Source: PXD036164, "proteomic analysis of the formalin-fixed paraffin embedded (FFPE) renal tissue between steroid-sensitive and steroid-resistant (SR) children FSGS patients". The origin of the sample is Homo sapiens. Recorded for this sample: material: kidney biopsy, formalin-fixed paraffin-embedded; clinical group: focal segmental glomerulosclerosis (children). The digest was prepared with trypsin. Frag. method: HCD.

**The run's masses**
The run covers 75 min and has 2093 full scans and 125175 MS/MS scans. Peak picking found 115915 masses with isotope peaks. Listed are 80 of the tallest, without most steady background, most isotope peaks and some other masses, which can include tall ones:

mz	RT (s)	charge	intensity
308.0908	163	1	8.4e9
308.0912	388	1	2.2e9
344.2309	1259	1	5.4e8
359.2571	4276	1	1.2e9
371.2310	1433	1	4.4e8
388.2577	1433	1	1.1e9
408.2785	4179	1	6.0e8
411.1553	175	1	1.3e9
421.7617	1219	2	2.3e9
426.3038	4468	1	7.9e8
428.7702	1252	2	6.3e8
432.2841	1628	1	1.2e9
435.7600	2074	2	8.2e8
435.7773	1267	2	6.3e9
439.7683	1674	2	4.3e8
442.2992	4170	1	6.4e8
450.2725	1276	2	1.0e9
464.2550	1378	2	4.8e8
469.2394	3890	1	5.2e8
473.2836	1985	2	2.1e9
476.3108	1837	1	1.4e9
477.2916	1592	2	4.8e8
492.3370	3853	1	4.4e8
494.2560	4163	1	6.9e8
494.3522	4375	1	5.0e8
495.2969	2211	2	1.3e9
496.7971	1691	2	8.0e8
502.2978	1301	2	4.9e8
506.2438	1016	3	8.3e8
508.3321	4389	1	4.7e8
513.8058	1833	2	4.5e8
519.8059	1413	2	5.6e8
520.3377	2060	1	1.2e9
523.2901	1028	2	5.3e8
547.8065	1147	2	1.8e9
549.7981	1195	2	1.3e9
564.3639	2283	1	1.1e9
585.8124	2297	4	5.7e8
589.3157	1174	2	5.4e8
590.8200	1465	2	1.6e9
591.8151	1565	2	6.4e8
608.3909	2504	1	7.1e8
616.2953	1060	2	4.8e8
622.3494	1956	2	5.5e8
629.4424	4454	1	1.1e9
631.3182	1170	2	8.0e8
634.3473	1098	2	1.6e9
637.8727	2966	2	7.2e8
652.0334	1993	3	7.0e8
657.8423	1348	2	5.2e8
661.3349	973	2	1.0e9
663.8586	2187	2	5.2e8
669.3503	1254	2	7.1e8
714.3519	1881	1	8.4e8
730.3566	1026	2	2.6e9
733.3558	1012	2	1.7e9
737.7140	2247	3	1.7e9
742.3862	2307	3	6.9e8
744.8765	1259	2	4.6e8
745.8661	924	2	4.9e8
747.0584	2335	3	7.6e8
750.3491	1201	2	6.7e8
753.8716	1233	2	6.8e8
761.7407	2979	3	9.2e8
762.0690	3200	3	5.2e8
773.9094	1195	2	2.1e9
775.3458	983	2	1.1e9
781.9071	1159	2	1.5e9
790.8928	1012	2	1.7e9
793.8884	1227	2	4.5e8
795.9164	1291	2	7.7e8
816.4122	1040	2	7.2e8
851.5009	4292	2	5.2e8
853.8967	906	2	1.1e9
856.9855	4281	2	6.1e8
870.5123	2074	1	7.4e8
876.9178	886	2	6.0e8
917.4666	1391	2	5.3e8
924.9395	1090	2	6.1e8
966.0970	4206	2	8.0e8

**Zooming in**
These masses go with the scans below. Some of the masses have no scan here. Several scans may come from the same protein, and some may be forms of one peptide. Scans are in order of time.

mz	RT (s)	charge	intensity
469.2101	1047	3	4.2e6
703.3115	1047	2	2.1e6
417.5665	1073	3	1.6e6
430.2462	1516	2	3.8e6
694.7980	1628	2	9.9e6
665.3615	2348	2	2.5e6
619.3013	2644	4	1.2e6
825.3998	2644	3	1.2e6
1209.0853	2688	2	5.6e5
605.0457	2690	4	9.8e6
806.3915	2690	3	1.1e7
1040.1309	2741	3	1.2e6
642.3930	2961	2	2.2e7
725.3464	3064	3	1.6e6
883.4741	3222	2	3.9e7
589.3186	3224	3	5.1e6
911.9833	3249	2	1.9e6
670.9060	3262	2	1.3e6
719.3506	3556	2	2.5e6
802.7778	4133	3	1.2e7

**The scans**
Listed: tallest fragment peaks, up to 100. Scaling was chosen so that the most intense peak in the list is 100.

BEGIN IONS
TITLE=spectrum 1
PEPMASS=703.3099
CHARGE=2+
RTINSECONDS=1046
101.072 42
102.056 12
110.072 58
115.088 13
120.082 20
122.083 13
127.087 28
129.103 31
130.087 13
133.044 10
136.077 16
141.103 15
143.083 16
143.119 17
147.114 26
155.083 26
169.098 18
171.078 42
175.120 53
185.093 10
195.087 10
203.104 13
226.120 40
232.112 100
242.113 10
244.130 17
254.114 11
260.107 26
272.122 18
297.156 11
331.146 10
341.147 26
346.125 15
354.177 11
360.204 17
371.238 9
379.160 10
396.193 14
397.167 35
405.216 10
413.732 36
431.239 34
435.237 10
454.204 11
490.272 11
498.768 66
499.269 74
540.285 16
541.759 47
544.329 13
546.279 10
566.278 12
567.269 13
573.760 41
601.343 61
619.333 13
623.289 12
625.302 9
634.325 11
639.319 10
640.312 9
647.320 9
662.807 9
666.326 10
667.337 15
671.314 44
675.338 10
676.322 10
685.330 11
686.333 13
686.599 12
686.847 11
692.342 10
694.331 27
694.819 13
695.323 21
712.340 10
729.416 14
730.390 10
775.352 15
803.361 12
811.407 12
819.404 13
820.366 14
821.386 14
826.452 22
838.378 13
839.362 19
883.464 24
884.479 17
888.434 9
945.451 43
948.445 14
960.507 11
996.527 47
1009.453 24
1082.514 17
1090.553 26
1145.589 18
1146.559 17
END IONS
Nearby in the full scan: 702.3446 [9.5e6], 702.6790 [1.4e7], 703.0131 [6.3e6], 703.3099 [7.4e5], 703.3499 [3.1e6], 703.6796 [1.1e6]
Best candidate: C[+57.0215]VHGIC[+57.0215]EDLM[+15.9949]R (confidence 0.99)
From: Cubilin (CUBN, O60494)
Interpreted peaks: imm E (102.056), imm H (110.072), a1 (133.044), y1 (175.120), a2 (232.112), b2 (260.107), y5-H2O^2+ (331.146), b3-H2O (379.160), b3 (397.167), y3 (435.237), y9-CH4SO^2+ (541.759), b5 (567.269), y9^2+ (573.760), y10^2+ (623.289), y7-CH4SO (888.434), y8-CH4SO (945.451), y8 (1009.453), y9-CH4SO (1082.514)

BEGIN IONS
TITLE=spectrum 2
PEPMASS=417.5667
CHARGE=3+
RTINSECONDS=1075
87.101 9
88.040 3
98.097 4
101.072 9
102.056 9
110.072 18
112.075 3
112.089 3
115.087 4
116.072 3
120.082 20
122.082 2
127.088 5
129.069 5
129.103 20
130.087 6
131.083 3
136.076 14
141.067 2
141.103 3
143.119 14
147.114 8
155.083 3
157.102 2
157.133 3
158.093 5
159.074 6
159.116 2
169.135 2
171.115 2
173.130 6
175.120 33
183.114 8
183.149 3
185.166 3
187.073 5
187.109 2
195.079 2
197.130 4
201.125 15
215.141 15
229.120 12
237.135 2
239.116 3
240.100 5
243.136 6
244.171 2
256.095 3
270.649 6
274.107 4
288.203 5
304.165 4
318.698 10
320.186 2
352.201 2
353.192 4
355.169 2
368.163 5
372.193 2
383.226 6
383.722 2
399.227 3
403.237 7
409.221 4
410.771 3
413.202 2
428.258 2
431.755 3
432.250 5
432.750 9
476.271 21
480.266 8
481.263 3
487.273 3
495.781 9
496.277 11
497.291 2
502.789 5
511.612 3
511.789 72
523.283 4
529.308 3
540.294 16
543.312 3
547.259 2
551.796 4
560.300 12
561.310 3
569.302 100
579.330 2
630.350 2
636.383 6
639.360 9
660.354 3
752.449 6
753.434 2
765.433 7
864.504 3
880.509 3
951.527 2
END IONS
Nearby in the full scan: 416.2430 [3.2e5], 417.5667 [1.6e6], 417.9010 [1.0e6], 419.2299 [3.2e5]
Best candidate: IDASVEK[+28.0313]ASFR (confidence 0.90)
From: Cubilin (CUBN, O60494)
Interpreted peaks: imm D (88.040), imm E (102.056), imm R-NH3 (112.089), imm F (120.082), y1-NH3 (158.093), int(SV-CO) (159.116), y1 (175.120), int(DA) (187.073), int(SV) (187.109), a2 (201.125), b2 (229.120), int(DAS-H2O) (256.095), int(DAS) (274.107), y5^2+ (318.698), y6^2+ (383.226), y3 (409.221), y7^2+ (432.750), y8^2+ (476.271), y4 (480.266), y9-H2O^2+ (502.789), y9^2+ (511.789), y10-H2O^2+ (560.300), y10^2+ (569.302), y5 (636.383), y6 (765.433), y7 (864.504), y8 (951.527)

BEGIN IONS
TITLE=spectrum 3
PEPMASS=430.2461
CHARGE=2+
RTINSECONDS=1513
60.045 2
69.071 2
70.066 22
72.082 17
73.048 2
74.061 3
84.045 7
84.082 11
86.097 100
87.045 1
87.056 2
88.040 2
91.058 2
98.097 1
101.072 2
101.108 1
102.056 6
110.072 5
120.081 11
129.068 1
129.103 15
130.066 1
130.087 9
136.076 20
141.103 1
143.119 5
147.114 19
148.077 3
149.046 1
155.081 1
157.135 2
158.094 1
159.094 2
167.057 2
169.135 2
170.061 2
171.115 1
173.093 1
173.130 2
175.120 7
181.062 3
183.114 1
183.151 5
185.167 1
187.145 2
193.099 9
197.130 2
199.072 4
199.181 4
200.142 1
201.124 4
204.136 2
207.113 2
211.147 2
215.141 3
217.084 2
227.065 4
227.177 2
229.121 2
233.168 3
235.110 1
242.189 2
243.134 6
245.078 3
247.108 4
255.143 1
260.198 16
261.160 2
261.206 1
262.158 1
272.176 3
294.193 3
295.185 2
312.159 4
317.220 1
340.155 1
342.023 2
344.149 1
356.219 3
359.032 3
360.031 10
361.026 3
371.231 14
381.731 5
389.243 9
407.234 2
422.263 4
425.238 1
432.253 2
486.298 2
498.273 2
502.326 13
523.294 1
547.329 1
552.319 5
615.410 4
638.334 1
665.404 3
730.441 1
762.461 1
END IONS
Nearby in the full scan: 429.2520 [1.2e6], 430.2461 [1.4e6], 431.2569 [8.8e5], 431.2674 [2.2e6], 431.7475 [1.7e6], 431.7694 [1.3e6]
Best candidate: EDIIELK (confidence 0.99)
From: Cubilin (CUBN, O60494)
Interpreted peaks: imm E-H2O (84.045), imm K-NH3 (84.082), imm L/I (86.097), imm D (88.040), imm K (101.108), a1 (102.056), y1-H2O (129.103), y1-NH3 (130.087), y1 (147.114), int(II-CO) (199.181), int(DI-CO) (201.124), int(IE-CO) (215.141), a2 (217.084), b2-H2O (227.065), int(II) (227.177), int(DI) (229.121), y2-H2O (242.189), int(IE) (243.134), b2 (245.078), y2 (260.198), b3-H2O (340.155), int(IIE) (356.219), y3-H2O (371.231), y3 (389.243), y4 (502.326), y5 (615.410), y6 (730.441)

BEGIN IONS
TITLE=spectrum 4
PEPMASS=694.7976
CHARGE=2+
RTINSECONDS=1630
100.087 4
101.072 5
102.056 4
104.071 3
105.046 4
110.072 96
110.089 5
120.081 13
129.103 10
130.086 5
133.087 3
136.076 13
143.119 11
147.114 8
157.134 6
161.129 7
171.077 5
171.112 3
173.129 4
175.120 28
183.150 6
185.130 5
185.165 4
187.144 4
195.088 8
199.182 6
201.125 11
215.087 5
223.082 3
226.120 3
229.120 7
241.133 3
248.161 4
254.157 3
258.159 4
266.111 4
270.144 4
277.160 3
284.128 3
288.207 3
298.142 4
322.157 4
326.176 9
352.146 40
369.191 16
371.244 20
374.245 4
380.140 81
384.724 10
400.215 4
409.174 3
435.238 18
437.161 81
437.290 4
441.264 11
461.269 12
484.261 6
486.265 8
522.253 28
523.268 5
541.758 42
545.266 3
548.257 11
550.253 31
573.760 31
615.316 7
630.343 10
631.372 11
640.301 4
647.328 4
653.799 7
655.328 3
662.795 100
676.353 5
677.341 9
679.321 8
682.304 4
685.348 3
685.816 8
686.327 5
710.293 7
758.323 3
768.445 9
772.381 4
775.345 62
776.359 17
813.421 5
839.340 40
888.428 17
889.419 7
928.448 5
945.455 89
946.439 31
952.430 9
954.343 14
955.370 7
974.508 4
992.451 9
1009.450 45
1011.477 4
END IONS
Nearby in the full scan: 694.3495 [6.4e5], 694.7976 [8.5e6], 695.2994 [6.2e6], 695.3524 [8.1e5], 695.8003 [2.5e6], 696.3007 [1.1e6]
Against scan 1, the neutral mass is about 17.02 Da lighter. Recurring here: that scan's y1, y3, y8 and y9^2+. Shifted by that mass: that scan's b3 to 380.140, b5 to 550.253.
Best candidate: C[+39.9949]VHGIC[+57.0215]EDLM[+15.9949]R (confidence 0.75); else none of these (confidence 0.25)
From: Cubilin (CUBN, O60494), if the peptide is right
Interpreted peaks: imm E (102.056), imm H (110.072), y1 (175.120), a2 (215.087), y2-CH4SO (258.159), y2 (322.157), a3 (352.146), y3-CH4SO (371.244), b3 (380.140), y3 (435.238), b4 (437.161), a5 (522.253), y9-CH4SO^2+ (541.758), b5 (550.253), y9^2+ (573.760), y5-CH4SO (615.316), p-CH4SO^2+ (662.795), y5 (679.321), b6 (710.293), y6-CH4SO (775.345), y6 (839.340), y7-CH4SO (888.428), y8-CH4SO (945.455), y7 (952.430), b8 (954.343), y8 (1009.450)

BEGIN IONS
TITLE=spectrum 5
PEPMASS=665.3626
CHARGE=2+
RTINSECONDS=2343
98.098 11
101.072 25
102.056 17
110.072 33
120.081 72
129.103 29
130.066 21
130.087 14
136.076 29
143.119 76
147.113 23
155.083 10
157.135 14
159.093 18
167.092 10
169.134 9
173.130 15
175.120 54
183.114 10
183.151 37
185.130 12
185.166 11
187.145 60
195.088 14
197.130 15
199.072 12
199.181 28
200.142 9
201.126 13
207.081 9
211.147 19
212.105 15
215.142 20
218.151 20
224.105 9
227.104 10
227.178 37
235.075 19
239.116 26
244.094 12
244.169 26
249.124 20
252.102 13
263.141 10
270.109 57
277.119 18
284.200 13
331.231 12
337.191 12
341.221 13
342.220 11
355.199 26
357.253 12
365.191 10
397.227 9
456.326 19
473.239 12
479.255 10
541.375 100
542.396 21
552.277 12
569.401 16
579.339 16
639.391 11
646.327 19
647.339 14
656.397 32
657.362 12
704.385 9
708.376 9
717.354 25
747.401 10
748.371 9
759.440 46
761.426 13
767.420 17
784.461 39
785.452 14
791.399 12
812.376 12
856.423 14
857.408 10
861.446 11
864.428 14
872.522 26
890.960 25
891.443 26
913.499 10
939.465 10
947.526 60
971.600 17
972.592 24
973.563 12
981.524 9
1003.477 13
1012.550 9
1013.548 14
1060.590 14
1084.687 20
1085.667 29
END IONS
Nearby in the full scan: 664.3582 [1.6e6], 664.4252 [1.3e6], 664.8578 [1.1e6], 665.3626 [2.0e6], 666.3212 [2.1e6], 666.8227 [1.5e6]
Best candidate: none found

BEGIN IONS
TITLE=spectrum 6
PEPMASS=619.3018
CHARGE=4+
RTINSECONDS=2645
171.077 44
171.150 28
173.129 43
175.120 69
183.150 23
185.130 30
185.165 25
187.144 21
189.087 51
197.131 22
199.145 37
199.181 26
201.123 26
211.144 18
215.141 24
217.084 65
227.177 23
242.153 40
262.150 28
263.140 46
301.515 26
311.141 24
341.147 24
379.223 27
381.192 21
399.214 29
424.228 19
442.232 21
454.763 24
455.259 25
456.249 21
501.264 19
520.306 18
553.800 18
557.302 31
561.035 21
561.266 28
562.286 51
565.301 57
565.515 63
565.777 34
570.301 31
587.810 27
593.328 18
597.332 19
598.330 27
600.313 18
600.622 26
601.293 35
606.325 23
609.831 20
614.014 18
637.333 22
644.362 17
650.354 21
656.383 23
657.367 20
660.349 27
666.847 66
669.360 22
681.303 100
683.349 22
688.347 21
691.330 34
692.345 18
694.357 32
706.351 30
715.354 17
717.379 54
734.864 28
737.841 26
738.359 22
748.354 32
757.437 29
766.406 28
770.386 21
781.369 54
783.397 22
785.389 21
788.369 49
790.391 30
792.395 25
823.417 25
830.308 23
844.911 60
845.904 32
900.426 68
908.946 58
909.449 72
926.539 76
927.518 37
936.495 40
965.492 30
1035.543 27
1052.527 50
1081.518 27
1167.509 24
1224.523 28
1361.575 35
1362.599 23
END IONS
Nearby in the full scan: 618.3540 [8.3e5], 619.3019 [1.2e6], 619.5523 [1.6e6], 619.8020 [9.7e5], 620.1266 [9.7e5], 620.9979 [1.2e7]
Best candidate: TDPGSSIQLTIH[+57.0215]DFDVEYHSR (confidence 0.70); else none of these (confidence 0.30)
From: Cubilin (CUBN, O60494), if the peptide is right
Interpreted peaks: y1 (175.120), a2 (189.087), b2 (217.084), y2 (262.150), y3 (399.214), int(PGSSI) (442.232), y4 (562.286), y10^2+ (681.303), y5 (691.330), y11^2+ (737.841), b19^3+ (738.359), b14^2+ (785.389), y12^2+ (788.369), y6 (790.391), y13^2+ (844.911), y14-NH3^2+ (900.426), y14^2+ (908.946), y14^2+ iso1 (909.449), y15^2+ (965.492), y17^2+ (1052.527), y9 (1167.509), y10 (1361.575)

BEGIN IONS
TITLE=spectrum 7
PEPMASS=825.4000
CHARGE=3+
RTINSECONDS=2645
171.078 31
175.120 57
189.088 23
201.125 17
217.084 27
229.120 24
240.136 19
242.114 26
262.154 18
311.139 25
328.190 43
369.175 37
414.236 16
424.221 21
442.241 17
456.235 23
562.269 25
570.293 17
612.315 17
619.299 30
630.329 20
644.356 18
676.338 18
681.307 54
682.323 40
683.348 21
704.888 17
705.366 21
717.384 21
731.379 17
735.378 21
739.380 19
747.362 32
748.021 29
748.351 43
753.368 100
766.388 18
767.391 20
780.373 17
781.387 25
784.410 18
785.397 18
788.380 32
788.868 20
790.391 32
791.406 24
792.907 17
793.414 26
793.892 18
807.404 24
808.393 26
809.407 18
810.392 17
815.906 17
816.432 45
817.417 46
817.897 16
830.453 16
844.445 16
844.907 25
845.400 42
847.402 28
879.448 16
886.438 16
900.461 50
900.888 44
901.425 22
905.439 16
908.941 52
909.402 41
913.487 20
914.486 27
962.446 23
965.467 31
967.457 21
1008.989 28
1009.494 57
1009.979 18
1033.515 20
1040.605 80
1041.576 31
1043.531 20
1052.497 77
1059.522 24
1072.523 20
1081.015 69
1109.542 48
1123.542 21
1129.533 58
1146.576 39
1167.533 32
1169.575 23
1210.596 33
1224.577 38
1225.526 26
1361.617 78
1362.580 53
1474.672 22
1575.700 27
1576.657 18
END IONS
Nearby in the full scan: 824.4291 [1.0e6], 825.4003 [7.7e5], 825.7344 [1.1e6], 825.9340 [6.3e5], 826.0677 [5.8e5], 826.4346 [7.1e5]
Best candidate: TDPGSSIQLTIHDFDVEYH[+57.0215]SR (confidence 0.85); else none of these (confidence 0.15)
From: Cubilin (CUBN, O60494)
Interpreted peaks: y1 (175.120), a2 (189.088), b2 (217.084), int(PGS) (242.114), y2 (262.154), y3 (456.235), int(PGSSIQ) (570.293), y4 (619.299), y10^2+ (681.307), b13^2+ (683.348), y5 (748.351), y19^3+ (753.368), y12^2+ (788.380), y13^2+ (844.907), y6 (847.402), y14^2+ (908.941), y7 (962.446), y15^2+ (965.467), y16^2+ (1008.989), y16^2+ iso1 (1009.494), b18^2+ (1009.979), y17^2+ (1052.497), y18-NH3^2+ (1072.523), y18^2+ (1081.015), y19^2+ (1129.533), y10 (1361.617), y11 (1474.672), y12 (1575.700)

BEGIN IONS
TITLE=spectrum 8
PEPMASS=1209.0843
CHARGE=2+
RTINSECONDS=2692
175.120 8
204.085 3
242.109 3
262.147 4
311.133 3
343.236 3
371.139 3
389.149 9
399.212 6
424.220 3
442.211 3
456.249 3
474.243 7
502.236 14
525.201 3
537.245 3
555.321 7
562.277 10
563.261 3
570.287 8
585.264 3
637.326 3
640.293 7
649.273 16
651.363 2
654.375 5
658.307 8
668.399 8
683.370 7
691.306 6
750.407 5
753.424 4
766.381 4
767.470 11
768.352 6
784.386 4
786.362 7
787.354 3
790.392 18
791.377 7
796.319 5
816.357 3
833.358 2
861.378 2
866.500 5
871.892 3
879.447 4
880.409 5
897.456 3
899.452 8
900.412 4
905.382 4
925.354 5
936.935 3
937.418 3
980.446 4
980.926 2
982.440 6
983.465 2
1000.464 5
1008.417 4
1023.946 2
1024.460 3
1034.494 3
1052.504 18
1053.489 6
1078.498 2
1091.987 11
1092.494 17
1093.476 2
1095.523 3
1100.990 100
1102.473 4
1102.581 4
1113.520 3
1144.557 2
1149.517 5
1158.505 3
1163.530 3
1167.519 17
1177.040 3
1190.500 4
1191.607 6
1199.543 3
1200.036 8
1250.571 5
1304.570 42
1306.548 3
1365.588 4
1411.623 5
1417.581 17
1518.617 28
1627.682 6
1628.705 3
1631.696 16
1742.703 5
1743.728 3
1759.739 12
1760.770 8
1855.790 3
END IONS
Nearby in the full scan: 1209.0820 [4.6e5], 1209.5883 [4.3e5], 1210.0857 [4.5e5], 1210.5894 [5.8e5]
Compared with scan 7, the neutral mass is about 57.02 Da lighter. Shared peaks include scan 7's y1 and y2. Shifted by that mass, divided by the ion's charge: scan 7's y3 to 399.212, y4 to 562.277, y6 to 790.392, y10 to 1304.570, y14^2+ to 880.409.
Best candidate: TDPGSSIQLTIHDFDVEYHSR (confidence 0.99)
From: Cubilin (CUBN, O60494)
Interpreted peaks: y1 (175.120), y2 (262.147), y3 (399.212), y4 (562.277), int(PGSSIQ) (570.287), b7-H2O (640.293), b7 (658.307), y5 (691.306), b8-H2O (768.352), b8 (786.362), y6 (790.392), y14^2+ (880.409), b9 (899.452), b10-NH3 (983.465), y18^2+ (1052.504), b19^2+ (1078.498), b20-NH3^2+ (1113.520), y9-H2O (1149.517), y9 (1167.519), y10 (1304.570)

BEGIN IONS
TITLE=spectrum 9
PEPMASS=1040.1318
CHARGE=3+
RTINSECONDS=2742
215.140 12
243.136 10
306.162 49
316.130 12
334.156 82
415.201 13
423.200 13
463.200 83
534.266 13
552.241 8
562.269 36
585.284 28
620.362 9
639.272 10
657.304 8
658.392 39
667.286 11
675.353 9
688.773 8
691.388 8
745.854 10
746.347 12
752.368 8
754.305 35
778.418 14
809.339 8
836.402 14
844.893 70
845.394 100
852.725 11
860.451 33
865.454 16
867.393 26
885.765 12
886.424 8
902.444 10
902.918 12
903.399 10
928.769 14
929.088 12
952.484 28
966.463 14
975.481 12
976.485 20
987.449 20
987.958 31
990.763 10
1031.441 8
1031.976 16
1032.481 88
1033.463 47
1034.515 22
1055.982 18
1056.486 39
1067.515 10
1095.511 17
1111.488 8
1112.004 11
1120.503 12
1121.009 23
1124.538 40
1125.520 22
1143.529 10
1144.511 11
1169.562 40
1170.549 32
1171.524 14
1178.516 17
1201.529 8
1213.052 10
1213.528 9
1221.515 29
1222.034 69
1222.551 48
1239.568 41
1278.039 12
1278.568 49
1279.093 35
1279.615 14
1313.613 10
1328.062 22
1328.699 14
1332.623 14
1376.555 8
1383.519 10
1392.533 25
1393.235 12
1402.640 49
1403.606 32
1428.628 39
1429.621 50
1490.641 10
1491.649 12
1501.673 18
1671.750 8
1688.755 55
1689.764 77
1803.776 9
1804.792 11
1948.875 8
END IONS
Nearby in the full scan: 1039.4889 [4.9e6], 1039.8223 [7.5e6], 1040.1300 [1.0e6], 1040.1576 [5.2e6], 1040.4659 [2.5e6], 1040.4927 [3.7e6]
Best candidate: LESM[+15.9949]DNC[+57.0215]PHEFLQVYDGDSSSAFQLGR (confidence 0.90)
From: Cubilin (CUBN, O60494)
Interpreted peaks: a2 (215.140), b2 (243.136), y10^2+ (534.266), y5 (620.362), b11^2+ (688.773), y6 (691.388), y7 (778.418), b13^2+ (809.339), y8 (865.454), y9 (952.484), y10 (1067.515), y11 (1124.538), y12-NH3 (1222.551), y12 (1239.568), y13 (1402.640), y25-H2O^2+ (1429.621), y14 (1501.673)
Looks chimeric with: FWEVISDEHGIDPTGTYHGDSDLQLER, 3+, precursor 1039.49. Ions: b2 (334.156), b3 (463.200), b4 (562.269), y5 (658.392), b5 (675.353), y7 (860.451), y8 (975.481), y10 (1169.562), b11 (1313.613), y11 (1332.623)

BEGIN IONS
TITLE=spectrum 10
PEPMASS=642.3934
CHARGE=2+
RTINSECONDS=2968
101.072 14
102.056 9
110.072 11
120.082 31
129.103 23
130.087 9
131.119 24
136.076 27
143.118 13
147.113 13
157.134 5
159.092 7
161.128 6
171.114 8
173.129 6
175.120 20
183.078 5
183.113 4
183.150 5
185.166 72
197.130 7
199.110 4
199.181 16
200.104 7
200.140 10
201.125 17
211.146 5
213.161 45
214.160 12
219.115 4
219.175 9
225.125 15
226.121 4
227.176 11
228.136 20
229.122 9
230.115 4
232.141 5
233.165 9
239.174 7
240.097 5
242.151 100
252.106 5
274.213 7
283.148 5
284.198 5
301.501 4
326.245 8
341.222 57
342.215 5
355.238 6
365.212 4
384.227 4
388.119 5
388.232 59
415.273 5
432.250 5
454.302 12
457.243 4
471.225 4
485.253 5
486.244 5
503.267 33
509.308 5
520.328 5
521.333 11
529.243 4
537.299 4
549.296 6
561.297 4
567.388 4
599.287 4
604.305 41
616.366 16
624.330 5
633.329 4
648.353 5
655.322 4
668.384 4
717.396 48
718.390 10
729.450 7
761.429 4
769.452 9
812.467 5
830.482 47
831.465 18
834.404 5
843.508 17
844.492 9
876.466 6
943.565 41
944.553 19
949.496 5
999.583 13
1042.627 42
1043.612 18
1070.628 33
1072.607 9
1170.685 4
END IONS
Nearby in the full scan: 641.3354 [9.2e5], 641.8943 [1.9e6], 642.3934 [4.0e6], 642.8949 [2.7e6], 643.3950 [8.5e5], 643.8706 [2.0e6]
Best candidate: LQVLLLTDGVGR (confidence 0.99)
From: Cubilin (CUBN, O60494)
Interpreted peaks: imm Q (101.072), y1 (175.120), b2-NH3 (225.125), y2 (232.141), b2 (242.151), int(VLL) (326.245), b3 (341.222), y4 (388.232), b4 (454.302), y5-H2O (485.253), y5 (503.267), b5 (567.388), y6 (604.305), y7 (717.396), y8-H2O (812.467), y8 (830.482), y9 (943.565), y10 (1042.627), y11 (1170.685)

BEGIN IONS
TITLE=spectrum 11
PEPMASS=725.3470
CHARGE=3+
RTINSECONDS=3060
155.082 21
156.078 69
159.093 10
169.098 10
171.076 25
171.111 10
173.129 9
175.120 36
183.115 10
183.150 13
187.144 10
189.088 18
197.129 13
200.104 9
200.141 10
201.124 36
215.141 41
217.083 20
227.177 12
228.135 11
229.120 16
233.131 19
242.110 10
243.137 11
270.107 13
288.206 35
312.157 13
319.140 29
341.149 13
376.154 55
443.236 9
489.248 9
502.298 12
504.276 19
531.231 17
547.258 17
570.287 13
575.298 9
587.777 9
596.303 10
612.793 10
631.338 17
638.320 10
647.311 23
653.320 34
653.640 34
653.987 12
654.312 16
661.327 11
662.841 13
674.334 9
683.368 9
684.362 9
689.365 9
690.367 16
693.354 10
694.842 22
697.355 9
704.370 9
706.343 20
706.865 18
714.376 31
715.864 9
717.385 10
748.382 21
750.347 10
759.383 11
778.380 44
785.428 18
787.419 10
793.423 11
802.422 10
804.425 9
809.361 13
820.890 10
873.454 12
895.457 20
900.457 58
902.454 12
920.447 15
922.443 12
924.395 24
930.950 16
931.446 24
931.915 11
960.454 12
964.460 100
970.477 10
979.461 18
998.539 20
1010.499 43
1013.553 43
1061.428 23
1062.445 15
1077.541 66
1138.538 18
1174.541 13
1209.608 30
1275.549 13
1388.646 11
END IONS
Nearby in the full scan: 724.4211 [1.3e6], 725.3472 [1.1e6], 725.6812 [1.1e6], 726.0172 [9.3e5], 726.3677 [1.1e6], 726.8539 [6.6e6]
Compared with scan 8, this peptide measures about 243.13 Da lighter. Shifted by that mass, divided by the ion's charge: scan 8's y3 to 156.078 (y1 here), y4 to 319.140 (y2 here), y6 to 547.258 (y4 here), y10 to 1061.428 (y8 here), y18^2+ to 930.950 (y16^2+ here).
Best candidate: TDPGSSIQLTIHDFDVEYH (confidence 0.99)
From: Cubilin (CUBN, O60494)
Interpreted peaks: y1 (156.078), a2 (189.088), b2 (217.083), y2 (319.140), y4 (547.258), y17^3+ (653.320), b13-H2O^2+ (674.334), y12-NH3^2+ (750.347), y6 (809.361), y16-NH3^2+ (922.443), y16^2+ (930.950), y16^2+ iso1 (931.446), y17-H2O^2+ (970.477), y17^2+ (979.461), y8 (1061.428), y10 (1275.549), y11 (1388.646)

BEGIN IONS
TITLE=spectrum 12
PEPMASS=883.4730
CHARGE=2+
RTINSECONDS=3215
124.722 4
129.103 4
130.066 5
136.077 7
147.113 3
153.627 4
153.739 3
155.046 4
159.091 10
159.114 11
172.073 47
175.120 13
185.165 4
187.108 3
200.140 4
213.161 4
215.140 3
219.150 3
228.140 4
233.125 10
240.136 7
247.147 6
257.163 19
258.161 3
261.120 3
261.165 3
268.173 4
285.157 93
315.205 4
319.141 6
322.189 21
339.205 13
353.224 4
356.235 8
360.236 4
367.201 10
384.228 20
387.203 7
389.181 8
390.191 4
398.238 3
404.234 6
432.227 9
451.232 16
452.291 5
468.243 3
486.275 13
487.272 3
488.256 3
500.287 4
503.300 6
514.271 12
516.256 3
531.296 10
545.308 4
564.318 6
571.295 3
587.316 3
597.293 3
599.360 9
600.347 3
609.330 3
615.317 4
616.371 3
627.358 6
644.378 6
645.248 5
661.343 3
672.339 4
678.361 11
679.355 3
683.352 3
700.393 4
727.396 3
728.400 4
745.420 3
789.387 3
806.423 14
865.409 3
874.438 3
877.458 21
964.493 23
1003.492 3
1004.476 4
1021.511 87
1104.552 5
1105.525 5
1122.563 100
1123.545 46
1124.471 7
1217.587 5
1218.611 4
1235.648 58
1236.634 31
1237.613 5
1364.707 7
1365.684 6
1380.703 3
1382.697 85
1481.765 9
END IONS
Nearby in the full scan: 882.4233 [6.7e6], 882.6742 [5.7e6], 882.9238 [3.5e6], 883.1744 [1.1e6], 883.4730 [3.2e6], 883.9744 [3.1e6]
Best candidate: GNLVFLTGSAQNIEFR (confidence 0.99)
From: Cubilin (CUBN, O60494)
Interpreted peaks: b2-NH3 (155.046), b2 (172.073), y1 (175.120), int(LV-CO) (185.165), int(LV) (213.161), int(LT) (215.140), int(VF-CO) (219.150), int(VF) (247.147), a3 (257.163), b3 (285.157), y2 (322.189), a4 (356.235), b4-NH3 (367.201), b4 (384.228), y3 (451.232), a5 (503.300), b5-NH3 (514.271), b5 (531.296), y4 (564.318), y11-H2O^2+ (609.330), b6-NH3 (627.358), b6 (644.378), y5-NH3 (661.343), y5 (678.361), y12-NH3^2+ (683.352), b7-NH3 (728.400), b7 (745.420), y6-NH3 (789.387), y6 (806.423), y7 (877.458), y8 (964.493), y9-H2O (1003.492), y9-NH3 (1004.476), y9 (1021.511), y10-H2O (1104.552), y10-NH3 (1105.525), y10 (1122.563), y11-NH3 (1218.611), y11 (1235.648), y12-H2O (1364.707), y12-NH3 (1365.684), y12 (1382.697), y13 (1481.765)

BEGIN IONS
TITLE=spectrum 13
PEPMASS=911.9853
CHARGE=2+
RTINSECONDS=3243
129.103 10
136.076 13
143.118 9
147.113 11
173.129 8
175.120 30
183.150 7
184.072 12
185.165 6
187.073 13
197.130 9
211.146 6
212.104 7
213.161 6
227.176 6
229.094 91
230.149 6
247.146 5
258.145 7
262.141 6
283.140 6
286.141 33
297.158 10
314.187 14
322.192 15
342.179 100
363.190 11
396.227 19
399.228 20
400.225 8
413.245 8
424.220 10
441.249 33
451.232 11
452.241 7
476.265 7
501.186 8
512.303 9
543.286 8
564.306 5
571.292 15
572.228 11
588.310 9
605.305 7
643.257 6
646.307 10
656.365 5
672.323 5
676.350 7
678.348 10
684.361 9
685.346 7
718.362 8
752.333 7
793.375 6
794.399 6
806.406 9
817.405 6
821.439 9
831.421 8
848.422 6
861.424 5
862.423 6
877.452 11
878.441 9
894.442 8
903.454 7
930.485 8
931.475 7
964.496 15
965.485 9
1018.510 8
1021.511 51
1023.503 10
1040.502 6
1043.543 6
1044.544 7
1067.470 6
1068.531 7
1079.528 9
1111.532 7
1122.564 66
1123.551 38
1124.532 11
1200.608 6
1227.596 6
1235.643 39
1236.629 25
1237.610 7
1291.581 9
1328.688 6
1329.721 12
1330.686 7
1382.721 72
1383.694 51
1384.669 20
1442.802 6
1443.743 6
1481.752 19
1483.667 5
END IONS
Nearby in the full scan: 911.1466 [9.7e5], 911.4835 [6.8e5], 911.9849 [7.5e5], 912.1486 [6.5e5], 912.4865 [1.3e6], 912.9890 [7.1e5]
Against scan 12, the neutral mass is about 57.02 Da heavier. Recurring here: that scan's y6, y7, y8, y9, y10, y11, y12 and y13. Shifted by that mass: scan 12's b2 to 229.094, b3 to 342.179, b4 to 441.249, b5 to 588.310.
Best candidate: [+57.0215]-GNLVFLTGSAQNIEFR (confidence 0.70); else none of these (confidence 0.30)
From: Cubilin (CUBN, O60494), if the peptide is right
Interpreted peaks: y1 (175.120), int(LV-CO) (185.165), int(LV) (213.161), b2 (229.094), int(VF) (247.146), a3 (314.187), y2 (322.192), b3 (342.179), b4-NH3 (424.220), b4 (441.249), y3 (451.232), y4 (564.306), b5-NH3 (571.292), b5 (588.310), y5 (678.348), b6-NH3 (684.361), y6 (806.406), y7 (877.452), p-NH3^2+ (903.454), y8 (964.496), y9 (1021.511), y10 (1122.564), y11 (1235.643), y12 (1382.721), y13 (1481.752)

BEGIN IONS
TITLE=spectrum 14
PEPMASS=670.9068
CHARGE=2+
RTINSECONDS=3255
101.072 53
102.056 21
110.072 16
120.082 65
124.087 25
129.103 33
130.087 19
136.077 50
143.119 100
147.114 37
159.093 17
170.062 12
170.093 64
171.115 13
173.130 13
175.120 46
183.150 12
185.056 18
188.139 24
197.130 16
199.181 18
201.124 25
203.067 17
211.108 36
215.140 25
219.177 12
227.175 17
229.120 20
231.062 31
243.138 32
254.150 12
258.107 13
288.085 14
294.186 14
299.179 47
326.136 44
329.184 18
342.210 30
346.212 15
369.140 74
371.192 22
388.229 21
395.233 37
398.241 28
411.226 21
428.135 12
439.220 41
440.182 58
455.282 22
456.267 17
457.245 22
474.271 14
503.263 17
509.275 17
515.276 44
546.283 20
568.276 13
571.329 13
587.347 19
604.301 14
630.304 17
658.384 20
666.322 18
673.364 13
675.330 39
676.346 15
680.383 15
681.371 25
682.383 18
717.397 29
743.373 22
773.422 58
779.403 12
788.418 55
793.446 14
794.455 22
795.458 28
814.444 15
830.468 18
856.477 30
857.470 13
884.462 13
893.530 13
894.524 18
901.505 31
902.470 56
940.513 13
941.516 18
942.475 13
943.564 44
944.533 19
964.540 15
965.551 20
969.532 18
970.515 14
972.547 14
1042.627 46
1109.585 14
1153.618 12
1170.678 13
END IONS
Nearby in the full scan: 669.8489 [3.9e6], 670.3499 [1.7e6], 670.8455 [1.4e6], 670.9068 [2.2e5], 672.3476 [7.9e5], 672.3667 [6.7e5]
Against scan 10, this peptide measures about 57.03 Da heavier. Shared peaks include scan 10's y4, y5, y6, y7, y8, y9, y10 and y11. Moved by the same mass: scan 10's b3 to 398.241.
Best candidate: [+57.0215]-LQVLLLTDGVGR (confidence 0.75); else none of these (confidence 0.25)
From: Cubilin (CUBN, O60494), if the peptide is right
Interpreted peaks: imm Q (101.072), a1 (143.119), b1 (171.115), y1 (175.120), y4 (388.229), b3 (398.241), y5 (503.263), y6 (604.301), y7 (717.397), y8 (830.468), y9 (943.564), y10 (1042.627), y11 (1170.678)

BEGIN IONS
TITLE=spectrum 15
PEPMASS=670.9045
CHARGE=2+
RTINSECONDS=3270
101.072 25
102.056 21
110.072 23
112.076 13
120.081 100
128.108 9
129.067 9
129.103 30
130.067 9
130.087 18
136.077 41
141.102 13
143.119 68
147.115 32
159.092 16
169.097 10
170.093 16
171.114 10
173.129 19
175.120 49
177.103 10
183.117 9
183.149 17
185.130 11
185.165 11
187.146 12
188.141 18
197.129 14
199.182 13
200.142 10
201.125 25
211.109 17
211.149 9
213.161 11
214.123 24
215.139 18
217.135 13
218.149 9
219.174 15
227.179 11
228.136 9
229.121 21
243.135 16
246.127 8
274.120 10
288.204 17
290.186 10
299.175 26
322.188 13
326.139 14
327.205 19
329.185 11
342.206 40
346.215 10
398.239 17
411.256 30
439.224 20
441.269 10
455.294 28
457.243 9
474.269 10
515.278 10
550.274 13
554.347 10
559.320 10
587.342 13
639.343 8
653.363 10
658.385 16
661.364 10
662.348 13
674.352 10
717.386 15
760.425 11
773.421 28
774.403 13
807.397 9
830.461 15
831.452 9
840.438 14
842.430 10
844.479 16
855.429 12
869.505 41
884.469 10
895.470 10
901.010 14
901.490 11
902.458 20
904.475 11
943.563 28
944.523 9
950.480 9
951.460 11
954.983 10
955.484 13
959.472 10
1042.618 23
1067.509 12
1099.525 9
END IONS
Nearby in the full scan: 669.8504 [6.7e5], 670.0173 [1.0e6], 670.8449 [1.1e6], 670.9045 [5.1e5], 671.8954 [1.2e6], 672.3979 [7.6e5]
Best candidate: [+57.0215]-LQVLLLTDGVGR (confidence 0.40); else none of these (confidence 0.60)
From: Cubilin (CUBN, O60494), if the peptide is right
Interpreted peaks: imm Q (101.072), a1 (143.119), b1 (171.114), y1 (175.120), b2 (299.175), b3 (398.239), y7 (717.386), y8 (830.461), y9 (943.563), y10 (1042.618)

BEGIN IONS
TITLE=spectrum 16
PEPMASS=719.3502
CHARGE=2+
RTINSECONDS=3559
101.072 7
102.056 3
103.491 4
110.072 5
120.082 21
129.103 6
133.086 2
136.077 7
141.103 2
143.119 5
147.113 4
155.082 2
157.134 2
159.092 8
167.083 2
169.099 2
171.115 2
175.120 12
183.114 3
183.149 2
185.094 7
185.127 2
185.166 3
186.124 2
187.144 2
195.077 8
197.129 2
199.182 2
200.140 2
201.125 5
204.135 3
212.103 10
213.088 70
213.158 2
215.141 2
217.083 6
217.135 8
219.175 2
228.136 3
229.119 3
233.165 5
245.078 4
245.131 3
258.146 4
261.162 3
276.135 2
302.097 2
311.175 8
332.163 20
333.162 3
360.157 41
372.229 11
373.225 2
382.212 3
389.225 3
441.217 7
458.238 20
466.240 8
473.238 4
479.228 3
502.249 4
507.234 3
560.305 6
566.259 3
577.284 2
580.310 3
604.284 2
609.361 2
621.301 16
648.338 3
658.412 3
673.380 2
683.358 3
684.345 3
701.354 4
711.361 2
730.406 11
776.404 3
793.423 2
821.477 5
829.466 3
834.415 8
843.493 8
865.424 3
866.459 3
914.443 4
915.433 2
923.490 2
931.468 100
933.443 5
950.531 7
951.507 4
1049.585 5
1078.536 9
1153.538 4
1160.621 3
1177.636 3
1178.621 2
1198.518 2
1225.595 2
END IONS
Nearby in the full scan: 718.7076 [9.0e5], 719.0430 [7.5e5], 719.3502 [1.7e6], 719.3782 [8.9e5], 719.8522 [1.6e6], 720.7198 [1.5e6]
Best candidate: [+27.9949]-SPFFPNVYPGER (confidence 0.90)
From: Cubilin (CUBN, O60494)
Interpreted peaks: imm E (102.056), imm F (120.082), imm Y (136.077), int(PG) (155.082), y1 (175.120), a2 (185.094), b2-H2O (195.077), int(PN) (212.103), b2 (213.088), int(PF-CO) (217.135), int(PF) (245.131), int(PNV) (311.175), a3 (332.163), b3 (360.157), y4 (458.238), y8^2+ (466.240), b5 (604.284), y5 (621.301), y7 (834.415), y8-NH3 (914.443), y8 (931.468), y9 (1078.536), y10 (1225.595)

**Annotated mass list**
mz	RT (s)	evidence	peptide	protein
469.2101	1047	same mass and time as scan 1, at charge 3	C[+57.0215]VHGIC[+57.0215]EDLM[+15.9949]R	CUBN
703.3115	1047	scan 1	C[+57.0215]VHGIC[+57.0215]EDLM[+15.9949]R	CUBN
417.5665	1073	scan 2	IDASVEK[+28.0313]ASFR	CUBN
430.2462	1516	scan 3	EDIIELK	CUBN
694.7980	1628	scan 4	C[+39.9949]VHGIC[+57.0215]EDLM[+15.9949]R (uncertain)	CUBN, if the peptide is right
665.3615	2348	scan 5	unknown	-
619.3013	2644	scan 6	TDPGSSIQLTIH[+57.0215]DFDVEYHSR (uncertain)	CUBN, if the peptide is right
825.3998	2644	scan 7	TDPGSSIQLTIHDFDVEYH[+57.0215]SR	CUBN
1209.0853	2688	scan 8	TDPGSSIQLTIHDFDVEYHSR	CUBN
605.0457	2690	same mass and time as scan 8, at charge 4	TDPGSSIQLTIHDFDVEYHSR	CUBN
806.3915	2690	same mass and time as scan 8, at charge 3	TDPGSSIQLTIHDFDVEYHSR	CUBN
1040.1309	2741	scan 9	LESM[+15.9949]DNC[+57.0215]PHEFLQVYDGDSSSAFQLGR	CUBN
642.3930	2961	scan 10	LQVLLLTDGVGR	CUBN
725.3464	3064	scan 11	TDPGSSIQLTIHDFDVEYH	CUBN
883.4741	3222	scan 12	GNLVFLTGSAQNIEFR	CUBN
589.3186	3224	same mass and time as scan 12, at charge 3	GNLVFLTGSAQNIEFR	CUBN
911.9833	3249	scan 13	[+57.0215]-GNLVFLTGSAQNIEFR (uncertain)	CUBN, if the peptide is right
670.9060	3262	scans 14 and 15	[+57.0215]-LQVLLLTDGVGR (uncertain)	CUBN, if the peptide is right
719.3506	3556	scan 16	[+27.9949]-SPFFPNVYPGER	CUBN
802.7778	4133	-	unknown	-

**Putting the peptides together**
- Scans 1, 2, 3, 7, 8, 9, 10, 11, 12 and 16: 9 peptides of Cubilin (CUBN, O60494). These scans cover residues 49-64, 90-96, 225-235, 521-547, 800-810, 829-840, 1366-1377 and 1423-1443 of its 3623 residues. Scans 4, 6, 13, 14 and 15 may belong here too.